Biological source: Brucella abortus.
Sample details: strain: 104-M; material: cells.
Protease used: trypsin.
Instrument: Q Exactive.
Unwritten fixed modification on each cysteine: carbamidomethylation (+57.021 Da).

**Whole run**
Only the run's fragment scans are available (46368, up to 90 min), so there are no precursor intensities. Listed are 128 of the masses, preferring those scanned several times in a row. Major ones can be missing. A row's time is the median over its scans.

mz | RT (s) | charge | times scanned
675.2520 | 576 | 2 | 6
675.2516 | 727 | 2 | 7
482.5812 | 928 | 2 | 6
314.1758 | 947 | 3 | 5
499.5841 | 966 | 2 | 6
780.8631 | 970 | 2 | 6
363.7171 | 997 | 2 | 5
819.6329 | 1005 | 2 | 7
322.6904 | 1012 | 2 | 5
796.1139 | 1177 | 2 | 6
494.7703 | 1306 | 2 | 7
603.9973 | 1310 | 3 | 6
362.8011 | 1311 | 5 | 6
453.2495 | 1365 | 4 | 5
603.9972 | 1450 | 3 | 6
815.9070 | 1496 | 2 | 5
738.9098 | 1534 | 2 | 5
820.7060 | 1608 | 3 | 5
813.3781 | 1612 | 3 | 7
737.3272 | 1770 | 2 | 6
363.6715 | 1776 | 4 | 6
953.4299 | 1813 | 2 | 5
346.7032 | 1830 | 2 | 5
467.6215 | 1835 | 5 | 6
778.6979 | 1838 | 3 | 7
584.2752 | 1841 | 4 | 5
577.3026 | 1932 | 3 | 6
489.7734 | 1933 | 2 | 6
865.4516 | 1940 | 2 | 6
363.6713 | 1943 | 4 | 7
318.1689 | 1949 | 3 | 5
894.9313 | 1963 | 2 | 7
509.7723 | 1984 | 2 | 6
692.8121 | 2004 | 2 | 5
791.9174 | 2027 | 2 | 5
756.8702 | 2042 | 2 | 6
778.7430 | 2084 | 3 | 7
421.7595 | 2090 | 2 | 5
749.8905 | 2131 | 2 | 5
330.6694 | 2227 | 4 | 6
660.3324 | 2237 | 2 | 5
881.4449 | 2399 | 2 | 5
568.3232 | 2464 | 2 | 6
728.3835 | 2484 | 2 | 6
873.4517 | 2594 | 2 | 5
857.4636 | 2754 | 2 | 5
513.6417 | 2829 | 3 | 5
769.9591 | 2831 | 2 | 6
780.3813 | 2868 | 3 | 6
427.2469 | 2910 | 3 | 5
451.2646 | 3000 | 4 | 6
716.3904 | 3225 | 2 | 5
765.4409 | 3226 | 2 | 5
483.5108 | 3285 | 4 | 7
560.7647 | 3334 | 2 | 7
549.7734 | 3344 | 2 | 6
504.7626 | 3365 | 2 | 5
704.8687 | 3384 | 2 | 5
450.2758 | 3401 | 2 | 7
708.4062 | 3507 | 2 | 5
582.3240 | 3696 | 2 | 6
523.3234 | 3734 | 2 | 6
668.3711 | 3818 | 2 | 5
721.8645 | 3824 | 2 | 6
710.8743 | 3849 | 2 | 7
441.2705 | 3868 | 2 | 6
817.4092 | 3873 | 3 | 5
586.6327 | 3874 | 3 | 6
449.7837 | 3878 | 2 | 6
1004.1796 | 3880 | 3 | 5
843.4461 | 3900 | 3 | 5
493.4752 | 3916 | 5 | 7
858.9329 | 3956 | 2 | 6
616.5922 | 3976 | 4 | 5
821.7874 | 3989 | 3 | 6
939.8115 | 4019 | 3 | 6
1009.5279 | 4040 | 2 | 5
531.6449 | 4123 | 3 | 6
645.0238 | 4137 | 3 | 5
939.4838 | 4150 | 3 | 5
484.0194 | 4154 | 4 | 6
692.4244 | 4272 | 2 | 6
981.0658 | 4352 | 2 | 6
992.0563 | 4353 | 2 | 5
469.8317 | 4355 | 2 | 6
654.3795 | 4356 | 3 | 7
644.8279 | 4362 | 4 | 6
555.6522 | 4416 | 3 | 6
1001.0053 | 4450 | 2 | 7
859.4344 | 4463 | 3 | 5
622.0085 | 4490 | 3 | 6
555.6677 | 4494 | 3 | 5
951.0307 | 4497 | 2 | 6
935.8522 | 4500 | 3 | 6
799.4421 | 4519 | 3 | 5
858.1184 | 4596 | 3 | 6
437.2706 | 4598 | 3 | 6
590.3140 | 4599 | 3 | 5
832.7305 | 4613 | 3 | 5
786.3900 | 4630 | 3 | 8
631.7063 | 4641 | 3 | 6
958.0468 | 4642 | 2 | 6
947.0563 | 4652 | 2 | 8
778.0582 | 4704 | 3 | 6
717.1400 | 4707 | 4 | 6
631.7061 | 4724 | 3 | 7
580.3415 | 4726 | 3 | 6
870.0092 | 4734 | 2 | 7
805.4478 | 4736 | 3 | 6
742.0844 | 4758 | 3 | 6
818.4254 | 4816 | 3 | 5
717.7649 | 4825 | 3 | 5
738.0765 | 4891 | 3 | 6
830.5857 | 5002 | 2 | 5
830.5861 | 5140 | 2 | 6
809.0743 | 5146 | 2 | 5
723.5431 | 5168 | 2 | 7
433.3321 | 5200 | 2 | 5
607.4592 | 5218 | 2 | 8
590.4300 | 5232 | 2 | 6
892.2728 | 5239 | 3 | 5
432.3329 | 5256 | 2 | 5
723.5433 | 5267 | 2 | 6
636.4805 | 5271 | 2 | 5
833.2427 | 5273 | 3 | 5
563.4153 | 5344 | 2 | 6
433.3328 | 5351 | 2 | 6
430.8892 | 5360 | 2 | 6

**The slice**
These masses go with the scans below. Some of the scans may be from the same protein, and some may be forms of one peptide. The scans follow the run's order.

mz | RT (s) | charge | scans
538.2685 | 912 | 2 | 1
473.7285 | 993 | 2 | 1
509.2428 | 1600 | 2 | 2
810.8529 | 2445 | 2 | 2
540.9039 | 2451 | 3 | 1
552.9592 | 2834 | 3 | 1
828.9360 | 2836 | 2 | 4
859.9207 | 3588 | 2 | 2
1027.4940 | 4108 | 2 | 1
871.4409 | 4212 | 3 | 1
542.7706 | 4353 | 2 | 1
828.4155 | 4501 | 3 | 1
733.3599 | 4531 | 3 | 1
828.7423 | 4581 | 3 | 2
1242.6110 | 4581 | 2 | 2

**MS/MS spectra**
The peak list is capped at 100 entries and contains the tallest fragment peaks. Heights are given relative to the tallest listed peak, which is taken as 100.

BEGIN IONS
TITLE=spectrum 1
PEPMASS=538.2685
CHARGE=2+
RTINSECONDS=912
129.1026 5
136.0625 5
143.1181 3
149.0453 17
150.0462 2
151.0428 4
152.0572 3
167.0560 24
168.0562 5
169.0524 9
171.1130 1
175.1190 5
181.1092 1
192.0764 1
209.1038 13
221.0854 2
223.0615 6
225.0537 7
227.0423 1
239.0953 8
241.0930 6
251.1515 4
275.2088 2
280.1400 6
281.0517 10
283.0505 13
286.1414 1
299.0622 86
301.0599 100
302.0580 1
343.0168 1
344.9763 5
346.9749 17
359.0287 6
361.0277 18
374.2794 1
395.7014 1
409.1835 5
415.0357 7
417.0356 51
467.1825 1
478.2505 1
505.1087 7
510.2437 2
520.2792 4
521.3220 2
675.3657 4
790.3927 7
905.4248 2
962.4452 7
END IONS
Proposed peptides:
1. LGDN[Deamidated]ADDVKK, probable
Peak identities:
- 129.1026: y1-H2O
- 143.1181: a2
- 171.1130: b2
- 275.2088: y2
- 286.1414: b3
- 374.2794: y3
- 395.7014: y7++
- 675.3657: y6
- 790.3927: y7
- 905.4248: y8
- 962.4452: y9

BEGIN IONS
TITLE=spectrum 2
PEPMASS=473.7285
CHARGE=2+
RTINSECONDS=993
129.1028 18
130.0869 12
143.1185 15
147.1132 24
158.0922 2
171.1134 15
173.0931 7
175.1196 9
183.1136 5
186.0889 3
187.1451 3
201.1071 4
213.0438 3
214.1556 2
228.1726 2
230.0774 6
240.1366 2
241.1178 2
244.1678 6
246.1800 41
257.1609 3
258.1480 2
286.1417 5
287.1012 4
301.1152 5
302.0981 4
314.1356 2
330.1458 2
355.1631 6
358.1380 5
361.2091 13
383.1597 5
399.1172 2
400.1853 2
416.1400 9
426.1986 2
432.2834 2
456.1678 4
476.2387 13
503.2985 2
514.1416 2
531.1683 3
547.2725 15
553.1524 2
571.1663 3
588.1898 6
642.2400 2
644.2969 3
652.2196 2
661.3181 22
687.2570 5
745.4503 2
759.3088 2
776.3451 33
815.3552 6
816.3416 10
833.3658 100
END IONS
Relative to scan 1, this peptide measures about 129.08 Da lighter. Shared peaks include that scan's b2 and b3. Shifted by that mass: that scan's y7 to 661.3181 (y6 here), y8 to 776.3451 (y7 here), y9 to 833.3658 (y8 here).
Proposed peptides:
1. LGDNADDVK, confident
Peak identities:
- 129.1028: y1-H2O
- 130.0869: y1-NH3
- 143.1185: a2
- 147.1132: y1
- 158.0922: int. NA-CO
- 171.1134: b2
- 186.0889: int. NA
- 228.1726: y2-H2O
- 230.0774: int. DN
- 246.1800: y2
- 258.1480: a3
- 286.1417: b3
- 287.1012: int. GDN
- 301.1152: int. DNA
- 302.0981: int. ADD
- 358.1380: int. GDNA
- 361.2091: y3
- 383.1597: b4-NH3
- 400.1853: b4
- 416.1400: int. DNAD
- 476.2387: y4
- 547.2725: y5
- 644.2969: y6-NH3
- 661.3181: y6
- 776.3451: y7
- 815.3552: y8-H2O
- 816.3416: y8-NH3
- 833.3658: y8

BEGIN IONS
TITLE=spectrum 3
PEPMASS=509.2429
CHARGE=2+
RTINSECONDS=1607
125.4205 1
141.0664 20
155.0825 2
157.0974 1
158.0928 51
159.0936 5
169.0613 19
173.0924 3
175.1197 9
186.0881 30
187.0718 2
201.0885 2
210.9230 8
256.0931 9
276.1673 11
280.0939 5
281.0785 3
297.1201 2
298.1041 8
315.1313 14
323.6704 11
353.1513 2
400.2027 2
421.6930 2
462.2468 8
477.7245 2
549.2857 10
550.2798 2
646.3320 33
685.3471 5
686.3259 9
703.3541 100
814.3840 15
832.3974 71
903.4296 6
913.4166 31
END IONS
Proposed peptides:
1. NAEGPSWTR, confident
Peak identities:
- 155.0825: int. GP
- 158.0928: a2
- 159.0936: immonium W
- 169.0613: b2-NH3
- 173.0924: int. AE-CO
- 175.1197: y1
- 186.0881: b2
- 187.0718: int. EG
- 201.0885: int. AE
- 276.1673: y2
- 297.1201: b3-H2O
- 298.1041: b3-NH3
- 315.1313: b3
- 323.6704: y5++
- 462.2468: y3
- 646.3320: y5
- 685.3471: y6-H2O
- 686.3259: y6-NH3
- 703.3541: y6
- 814.3840: y7-H2O
- 832.3974: y7
- 903.4296: y8

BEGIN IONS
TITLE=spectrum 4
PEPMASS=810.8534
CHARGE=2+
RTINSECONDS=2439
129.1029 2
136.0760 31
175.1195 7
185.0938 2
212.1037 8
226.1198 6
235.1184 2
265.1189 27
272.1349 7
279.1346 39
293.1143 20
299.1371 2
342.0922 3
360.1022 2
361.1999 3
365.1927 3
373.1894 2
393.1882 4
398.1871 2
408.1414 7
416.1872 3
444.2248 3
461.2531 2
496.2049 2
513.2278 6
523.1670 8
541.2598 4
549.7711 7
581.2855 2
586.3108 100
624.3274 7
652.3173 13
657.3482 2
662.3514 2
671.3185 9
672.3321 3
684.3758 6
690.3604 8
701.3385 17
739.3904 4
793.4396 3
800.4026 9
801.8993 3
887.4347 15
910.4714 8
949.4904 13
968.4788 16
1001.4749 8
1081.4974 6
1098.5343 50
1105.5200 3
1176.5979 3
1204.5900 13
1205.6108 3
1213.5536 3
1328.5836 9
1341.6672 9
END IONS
Proposed peptides:
1. YEDDPNSVDPQWR, confident
Peak identities:
- 136.0760: immonium Y
- 175.1195: y1
- 212.1037: int. PN
- 226.1198: int. PQ
- 265.1189: a2
- 293.1143: b2
- 299.1371: int. PNS
- 342.0922: int. EDD-H2O
- 360.1022: int. EDD
- 361.1999: y2
- 408.1414: b3
- 444.2248: y7++
- 513.2278: int. PNSVD
- 523.1670: b4
- 541.2598: y9-NH3++
- 549.7711: y9++
- 586.3108: y4
- 701.3385: y5
- 800.4026: y6
- 887.4347: y7
- 1001.4749: y8
- 1081.4974: y9-NH3
- 1098.5343: y9
- 1213.5536: y10
- 1328.5836: y11

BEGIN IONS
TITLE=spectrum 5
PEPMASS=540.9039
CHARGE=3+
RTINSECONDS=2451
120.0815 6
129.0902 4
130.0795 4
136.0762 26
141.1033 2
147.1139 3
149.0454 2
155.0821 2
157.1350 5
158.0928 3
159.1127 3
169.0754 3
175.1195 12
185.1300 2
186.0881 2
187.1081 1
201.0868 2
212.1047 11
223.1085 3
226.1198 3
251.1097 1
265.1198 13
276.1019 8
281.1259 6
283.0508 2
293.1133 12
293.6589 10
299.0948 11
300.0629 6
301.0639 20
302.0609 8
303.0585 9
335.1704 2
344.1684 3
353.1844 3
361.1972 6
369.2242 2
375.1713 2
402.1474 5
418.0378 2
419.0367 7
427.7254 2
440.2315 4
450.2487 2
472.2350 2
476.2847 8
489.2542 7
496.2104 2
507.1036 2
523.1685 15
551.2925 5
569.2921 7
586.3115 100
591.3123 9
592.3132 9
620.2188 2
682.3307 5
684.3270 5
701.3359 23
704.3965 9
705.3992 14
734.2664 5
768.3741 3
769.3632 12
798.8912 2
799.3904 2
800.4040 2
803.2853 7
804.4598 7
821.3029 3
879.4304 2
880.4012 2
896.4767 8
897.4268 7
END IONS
Same neutral mass as scan 4, at another charge and at about the same time. Shared peaks include scan 4's b2, b4, y1, y2, y4, y5 and y6.
Proposed peptides:
1. YEDDPNSVDPQWR, confident
Peak identities:
- 136.0762: immonium Y
- 158.0928: y1-NH3
- 159.1127: int. SV-CO
- 175.1195: y1
- 187.1081: int. SV
- 212.1047: int. PN
- 226.1198: int. PQ
- 265.1198: a2
- 293.1133: b2
- 293.6589: y4++
- 344.1684: y2-NH3
- 361.1972: y2
- 472.2350: y3-NH3
- 489.2542: y3
- 523.1685: b4
- 569.2921: y4-NH3
- 586.3115: y4
- 620.2188: b5
- 701.3359: y5
- 734.2664: b6
- 800.4040: y6
- 803.2853: b7-H2O
- 821.3029: b7

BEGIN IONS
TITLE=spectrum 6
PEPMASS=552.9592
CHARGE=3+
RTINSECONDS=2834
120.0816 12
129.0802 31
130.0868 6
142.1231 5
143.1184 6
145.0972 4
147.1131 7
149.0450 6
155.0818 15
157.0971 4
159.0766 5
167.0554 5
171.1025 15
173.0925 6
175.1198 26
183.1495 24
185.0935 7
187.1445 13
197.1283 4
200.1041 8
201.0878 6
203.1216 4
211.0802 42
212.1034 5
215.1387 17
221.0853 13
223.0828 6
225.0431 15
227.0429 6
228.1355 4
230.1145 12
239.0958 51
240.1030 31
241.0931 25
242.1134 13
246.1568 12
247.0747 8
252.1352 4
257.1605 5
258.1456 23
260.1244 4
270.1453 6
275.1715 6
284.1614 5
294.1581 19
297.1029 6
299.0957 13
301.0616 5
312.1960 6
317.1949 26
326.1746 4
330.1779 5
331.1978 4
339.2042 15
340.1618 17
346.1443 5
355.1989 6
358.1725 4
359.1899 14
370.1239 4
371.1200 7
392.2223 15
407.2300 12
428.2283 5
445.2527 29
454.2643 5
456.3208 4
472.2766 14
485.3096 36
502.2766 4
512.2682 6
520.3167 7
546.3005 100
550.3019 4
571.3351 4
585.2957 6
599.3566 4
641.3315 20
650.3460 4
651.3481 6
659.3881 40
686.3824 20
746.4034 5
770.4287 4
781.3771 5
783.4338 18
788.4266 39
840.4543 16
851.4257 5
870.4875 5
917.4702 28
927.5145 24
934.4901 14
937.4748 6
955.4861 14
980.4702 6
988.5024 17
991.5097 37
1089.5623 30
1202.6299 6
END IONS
Proposed peptides:
1. GAAGTPLTAEEITQAAR, confident
Peak identities:
- 175.1198: y1
- 200.1041: b3
- 212.1034: int. AGT-H2O
- 230.1145: int. AGT
- 246.1568: y2
- 317.1949: y3
- 330.1779: a5
- 340.1618: b5-H2O
- 358.1725: b5
- 428.2283: y4-NH3
- 445.2527: y4
- 546.3005: y5
- 550.3019: b7-H2O
- 650.3460: y12++
- 651.3481: b8-H2O
- 659.3881: y6
- 770.4287: y7-H2O
- 788.4266: y7
- 851.4257: b10-H2O
- 917.4702: y8
- 980.4702: b11-H2O
- 988.5024: y9
- 1089.5623: y10
- 1202.6299: y11
Another precursor seems to contribute: IGGEDLLIM[Oxidation]K (2+), giving y1 147.1131, b3 228.1355, y3 407.2300, y4 520.3167, y8 934.4901, y9 991.5097

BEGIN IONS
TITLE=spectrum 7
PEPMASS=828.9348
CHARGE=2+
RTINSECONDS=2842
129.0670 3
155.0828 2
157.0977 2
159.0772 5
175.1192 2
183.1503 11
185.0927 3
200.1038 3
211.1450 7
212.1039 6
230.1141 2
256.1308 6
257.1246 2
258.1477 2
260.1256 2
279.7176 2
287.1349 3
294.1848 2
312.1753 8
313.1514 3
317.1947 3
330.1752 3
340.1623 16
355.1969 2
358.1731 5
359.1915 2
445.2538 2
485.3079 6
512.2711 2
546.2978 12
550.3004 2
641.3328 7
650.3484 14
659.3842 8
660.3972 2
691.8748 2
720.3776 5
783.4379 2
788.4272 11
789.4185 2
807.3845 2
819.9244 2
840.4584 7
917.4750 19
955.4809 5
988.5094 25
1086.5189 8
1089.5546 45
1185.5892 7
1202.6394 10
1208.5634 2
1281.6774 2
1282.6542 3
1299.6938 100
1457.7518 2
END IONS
Same neutral mass as scan 6, in a different charge state and at about the same time. The peaks in common include scan 6's y5, y6, y7, y8, y9, y10, y11 and y12++.
Proposed peptides:
1. GAAGTPLTAEEITQAAR, confident
Peak identities:
- 129.0670: b2
- 159.0772: int. GT
- 175.1192: y1
- 183.1503: int. PL-CO
- 200.1038: b3
- 211.1450: int. PL
- 212.1039: int. TQ-H2O
- 230.1141: int. TQ
- 256.1308: int. GTP
- 257.1246: b4
- 317.1947: y3
- 330.1752: a5
- 340.1623: b5-H2O
- 358.1731: b5
- 445.2538: y4
- 512.2711: int. PLTAE
- 546.2978: y5
- 550.3004: b7-H2O
- 650.3484: y12++
- 659.3842: y6
- 691.8748: y13-H2O++
- 720.3776: y14-H2O++
- 788.4272: y7
- 819.9244: prec-H2O++
- 917.4750: y8
- 988.5094: y9
- 1089.5546: y10
- 1202.6394: y11
- 1281.6774: y12-H2O
- 1282.6542: y12-NH3
- 1299.6938: y12
- 1457.7518: y14
Another precursor seems to contribute: ITSAVVMDGPSNPLQK (2+), giving y4 485.3079, y7 783.4379, y8 840.4584, y9 955.4809, y11 1185.5892

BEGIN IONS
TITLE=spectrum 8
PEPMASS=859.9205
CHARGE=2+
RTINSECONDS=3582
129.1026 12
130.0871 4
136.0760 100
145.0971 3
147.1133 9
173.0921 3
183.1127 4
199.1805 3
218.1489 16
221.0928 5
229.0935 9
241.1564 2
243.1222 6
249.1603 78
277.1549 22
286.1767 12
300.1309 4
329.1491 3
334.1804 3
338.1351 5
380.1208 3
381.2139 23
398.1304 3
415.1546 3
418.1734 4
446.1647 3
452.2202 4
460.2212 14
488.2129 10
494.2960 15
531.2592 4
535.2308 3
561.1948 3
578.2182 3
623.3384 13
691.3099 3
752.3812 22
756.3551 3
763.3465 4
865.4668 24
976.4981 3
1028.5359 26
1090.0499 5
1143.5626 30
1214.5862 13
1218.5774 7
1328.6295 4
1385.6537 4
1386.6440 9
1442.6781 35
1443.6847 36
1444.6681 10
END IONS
Proposed peptides:
1. LYGGNADYIEELYAK, confident
Peak identities:
- 129.1026: y1-H2O
- 130.0871: y1-NH3
- 136.0760: immonium Y
- 147.1133: y1
- 218.1489: y2
- 221.0928: int. YG
- 229.0935: int. GGN
- 249.1603: a2
- 277.1549: b2
- 300.1309: int. GGNA
- 334.1804: b3
- 381.2139: y3
- 488.2129: b5-NH3
- 494.2960: y4
- 623.3384: y5
- 691.3099: b7
- 752.3812: y6
- 865.4668: y7
- 1028.5359: y8
- 1143.5626: y9
- 1214.5862: y10
- 1328.6295: y11
- 1385.6537: y12
- 1442.6781: y13
- 1443.6847: y13 iso1

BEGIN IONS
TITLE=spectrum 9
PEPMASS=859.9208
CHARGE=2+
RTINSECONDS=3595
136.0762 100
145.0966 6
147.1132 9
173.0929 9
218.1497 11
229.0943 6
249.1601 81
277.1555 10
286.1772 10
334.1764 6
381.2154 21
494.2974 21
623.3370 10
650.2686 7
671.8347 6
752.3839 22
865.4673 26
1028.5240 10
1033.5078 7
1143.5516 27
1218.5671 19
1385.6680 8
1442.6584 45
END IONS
Same precursor as scan 8 and at about the same time. The peaks in common include that scan's y3, y4, y5, y6, y7, y8, y9 and y12.
Proposed peptides:
1. LYGGNADYIEELYAK, confident
Peak identities:
- 136.0762: immonium Y
- 147.1132: y1
- 218.1497: y2
- 229.0943: int. GGN
- 249.1601: a2
- 277.1555: b2
- 334.1764: b3
- 381.2154: y3
- 494.2974: y4
- 623.3370: y5
- 752.3839: y6
- 865.4673: y7
- 1028.5240: y8
- 1143.5516: y9
- 1385.6680: y12

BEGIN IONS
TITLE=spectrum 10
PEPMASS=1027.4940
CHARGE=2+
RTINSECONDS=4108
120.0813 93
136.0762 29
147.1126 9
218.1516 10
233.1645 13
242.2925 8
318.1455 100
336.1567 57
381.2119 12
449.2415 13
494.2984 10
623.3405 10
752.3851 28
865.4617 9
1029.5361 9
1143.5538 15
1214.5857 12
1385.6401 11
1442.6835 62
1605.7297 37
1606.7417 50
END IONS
Compared with scan 9, this peptide measures about 335.15 Da heavier. The peaks in common include that scan's y2, y3, y4, y5, y6, y7, y9 and y12.
Proposed peptides:
1. TSFLYGGNADYIEELYAK, confident
Peak identities:
- 120.0813: immonium F
- 136.0762: immonium Y
- 147.1126: y1
- 218.1516: y2
- 318.1455: b3-H2O
- 336.1567: b3
- 381.2119: y3
- 449.2415: b4
- 494.2984: y4
- 623.3405: y5
- 752.3851: y6
- 865.4617: y7
- 1143.5538: y9
- 1214.5857: y10
- 1385.6401: y12
- 1442.6835: y13
- 1605.7297: y14
- 1606.7417: y14 iso1

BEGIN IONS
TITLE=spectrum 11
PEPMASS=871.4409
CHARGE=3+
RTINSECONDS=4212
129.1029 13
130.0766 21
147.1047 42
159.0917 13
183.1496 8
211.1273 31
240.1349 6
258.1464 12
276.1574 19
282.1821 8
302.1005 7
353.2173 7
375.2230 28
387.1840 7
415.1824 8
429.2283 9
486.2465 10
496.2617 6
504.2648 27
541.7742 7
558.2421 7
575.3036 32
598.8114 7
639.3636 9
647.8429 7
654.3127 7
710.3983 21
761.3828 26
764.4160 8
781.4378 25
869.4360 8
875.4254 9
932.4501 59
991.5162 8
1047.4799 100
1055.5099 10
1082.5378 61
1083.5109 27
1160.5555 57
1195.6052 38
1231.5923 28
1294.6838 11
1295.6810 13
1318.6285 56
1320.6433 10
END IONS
Proposed peptides:
1. KNWPIAAN[Deamidated]GELVSALDGNWAEVEK, probable
Peak identities:
- 129.1029: y1-H2O
- 159.0917: immonium W
- 258.1464: y2-H2O
- 276.1574: y2
- 282.1821: int. PIA
- 302.1005: int. N[Deamidated]GE
- 353.2173: int. PIAA
- 375.2230: y3
- 415.1824: int. N[Deamidated]GEL
- 429.2283: b3
- 486.2465: y4-H2O
- 504.2648: y4
- 541.7742: b10++
- 575.3036: y5
- 639.3636: b5
- 647.8429: b12++
- 710.3983: b6
- 761.3828: y6
- 764.4160: b7-NH3
- 781.4378: b7
- 869.4360: b17++
- 875.4254: y7
- 932.4501: y8
- 1047.4799: y9
- 1082.5378: b10
- 1160.5555: y10
- 1195.6052: b11
- 1231.5923: y11
- 1294.6838: b12
- 1295.6810: b12 iso1
- 1318.6285: y12

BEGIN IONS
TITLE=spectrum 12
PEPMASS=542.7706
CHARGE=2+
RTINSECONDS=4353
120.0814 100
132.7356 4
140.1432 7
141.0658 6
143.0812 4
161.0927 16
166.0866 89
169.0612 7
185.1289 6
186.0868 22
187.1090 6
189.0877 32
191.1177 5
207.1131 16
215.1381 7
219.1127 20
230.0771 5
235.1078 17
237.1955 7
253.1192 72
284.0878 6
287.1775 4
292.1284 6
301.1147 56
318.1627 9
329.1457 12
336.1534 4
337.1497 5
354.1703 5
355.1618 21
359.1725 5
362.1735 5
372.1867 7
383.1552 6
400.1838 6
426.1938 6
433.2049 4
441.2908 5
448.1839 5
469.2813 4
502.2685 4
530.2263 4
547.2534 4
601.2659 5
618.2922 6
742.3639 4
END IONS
Proposed peptides:
1. ANDVFALTSF, confident
Peak identities:
- 120.0814: immonium F
- 161.0927: int. TS-CO
- 166.0866: y1
- 169.0612: b2-NH3
- 185.1289: int. AL
- 186.0868: b2
- 189.0877: int. TS
- 191.1177: int. FA-CO
- 215.1381: int. LT
- 219.1127: int. FA
- 230.0771: int. ND
- 235.1078: y2-H2O
- 253.1192: y2
- 284.0878: b3-NH3
- 301.1147: b3
- 329.1457: int. NDV
- 336.1534: y3-H2O
- 354.1703: y3
- 362.1735: int. DVF
- 372.1867: a4
- 383.1552: b4-NH3
- 400.1838: b4
- 530.2263: b5-NH3
- 547.2534: b5
- 601.2659: b6-NH3
- 618.2922: b6

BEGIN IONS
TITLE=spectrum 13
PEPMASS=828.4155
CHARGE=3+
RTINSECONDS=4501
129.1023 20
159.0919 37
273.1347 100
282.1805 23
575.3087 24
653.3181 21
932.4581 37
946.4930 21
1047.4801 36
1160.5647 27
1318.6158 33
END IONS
Compared with scan 11, the neutral mass is about 129.08 Da lighter. The peaks in common include scan 11's y5, y8, y9, y10 and y12.
Proposed peptides:
1. NWPIAANGELVSALDGNWAEVEK, possible
Peak identities:
- 129.1023: y1-H2O
- 159.0919: immonium W
- 273.1347: a2
- 282.1805: int. PIA
- 575.3087: y5
- 932.4581: y8
- 1047.4801: y9
- 1160.5647: y10
- 1318.6158: y12

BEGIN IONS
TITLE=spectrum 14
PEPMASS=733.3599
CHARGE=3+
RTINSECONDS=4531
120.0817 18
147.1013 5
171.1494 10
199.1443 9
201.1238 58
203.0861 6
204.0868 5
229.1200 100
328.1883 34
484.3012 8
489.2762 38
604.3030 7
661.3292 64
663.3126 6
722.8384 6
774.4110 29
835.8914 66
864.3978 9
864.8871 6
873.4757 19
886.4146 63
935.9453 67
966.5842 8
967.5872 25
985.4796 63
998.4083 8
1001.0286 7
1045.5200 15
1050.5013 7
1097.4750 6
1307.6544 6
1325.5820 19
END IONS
Proposed peptides: unassigned

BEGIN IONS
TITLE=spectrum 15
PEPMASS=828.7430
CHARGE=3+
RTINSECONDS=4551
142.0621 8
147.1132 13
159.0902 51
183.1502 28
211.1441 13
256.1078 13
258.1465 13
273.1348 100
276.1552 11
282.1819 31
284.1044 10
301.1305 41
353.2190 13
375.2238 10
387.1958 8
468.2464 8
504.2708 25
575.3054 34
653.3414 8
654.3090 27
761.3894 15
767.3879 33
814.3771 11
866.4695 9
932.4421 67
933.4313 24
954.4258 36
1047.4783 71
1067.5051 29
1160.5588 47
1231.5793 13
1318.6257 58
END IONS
Compared with scan 11, this peptide measures about 128.09 Da lighter. Shared peaks include that scan's y4, y5, y6, y8, y9, y10, y11 and y12. Shifted by that mass: scan 11's b3 to 301.1305 (b2 here), b7 to 653.3414 (b6 here), b10 to 954.4258 (b9 here), b11 to 1067.5051 (b10 here).
Proposed peptides:
1. NWPIAAN[Deamidated]GELVSALDGNWAEVEK, probable
Peak identities:
- 147.1132: y1
- 159.0902: immonium W
- 183.1502: int. PI-CO
- 211.1441: int. PI
- 258.1465: y2-H2O
- 273.1348: a2
- 276.1552: y2
- 282.1819: int. PIA
- 284.1044: b2-NH3
- 301.1305: b2
- 353.2190: int. PIAA
- 375.2238: y3
- 468.2464: int. PIAAN[Deamidated]
- 504.2708: y4
- 575.3054: y5
- 653.3414: b6
- 761.3894: y6
- 932.4421: y8
- 954.4258: b9
- 1047.4783: y9
- 1067.5051: b10
- 1160.5588: y10
- 1231.5793: y11
- 1318.6257: y12

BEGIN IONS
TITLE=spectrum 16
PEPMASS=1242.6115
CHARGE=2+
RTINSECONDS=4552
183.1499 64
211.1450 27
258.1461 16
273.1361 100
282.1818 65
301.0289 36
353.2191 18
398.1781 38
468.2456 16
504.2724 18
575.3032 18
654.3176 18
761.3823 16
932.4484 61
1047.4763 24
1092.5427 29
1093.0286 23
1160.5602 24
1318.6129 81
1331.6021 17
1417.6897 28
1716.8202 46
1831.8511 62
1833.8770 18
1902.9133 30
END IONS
The same neutral mass as scan 15, in a different charge state and at about the same time. Recurring here: scan 15's y4, y5, y6, y8, y9, y10 and y12.
Proposed peptides:
1. NWPIAAN[Deamidated]GELVSALDGNWAEVEK, probable
Peak identities:
- 183.1499: int. PI-CO
- 211.1450: int. PI
- 258.1461: y2-H2O
- 273.1361: a2
- 282.1818: int. PIA
- 353.2191: int. PIAA
- 398.1781: b3
- 468.2456: int. PIAAN[Deamidated]
- 504.2724: y4
- 575.3032: y5
- 761.3823: y6
- 932.4484: y8
- 1047.4763: y9
- 1092.5427: y21++
- 1160.5602: y10
- 1318.6129: y12
- 1417.6897: y13
- 1716.8202: y16
- 1831.8511: y17
- 1902.9133: y18

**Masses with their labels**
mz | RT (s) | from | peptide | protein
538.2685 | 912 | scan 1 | LGDN[Deamidated]ADDVKK | sucA
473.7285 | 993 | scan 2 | LGDNADDVK | sucA
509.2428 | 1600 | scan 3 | NAEGPSWTR | sucA
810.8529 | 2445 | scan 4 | YEDDPNSVDPQWR | sucA
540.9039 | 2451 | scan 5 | YEDDPNSVDPQWR | sucA
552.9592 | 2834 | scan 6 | GAAGTPLTAEEITQAAR | sucA
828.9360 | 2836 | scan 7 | GAAGTPLTAEEITQAAR | sucA
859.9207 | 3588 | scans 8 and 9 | LYGGNADYIEELYAK | sucA
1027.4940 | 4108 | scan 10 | TSFLYGGNADYIEELYAK | sucA
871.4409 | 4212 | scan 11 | KNWPIAAN[Deamidated]GELVSALDGNWAEVEK | sucA
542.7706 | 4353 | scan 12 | ANDVFALTSF | sucA
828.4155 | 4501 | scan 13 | NWPIAANGELVSALDGNWAEVEK (uncertain) | sucA, if the peptide is right
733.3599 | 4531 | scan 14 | not assigned | -
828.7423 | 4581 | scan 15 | NWPIAAN[Deamidated]GELVSALDGNWAEVEK | sucA
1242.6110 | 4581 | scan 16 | NWPIAAN[Deamidated]GELVSALDGNWAEVEK | sucA

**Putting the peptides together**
- Scans 1, 2, 3, 4, 5, 6, 7, 8, 9, 10, 11, 12, 15 and 16: 10 peptides of 2-oxoglutarate dehydrogenase E1 component (sucA, Q57AX5). These scans cover residues 11-48, 54-96 and 113-129 of its 1004 residues. Scan 13 may belong here too.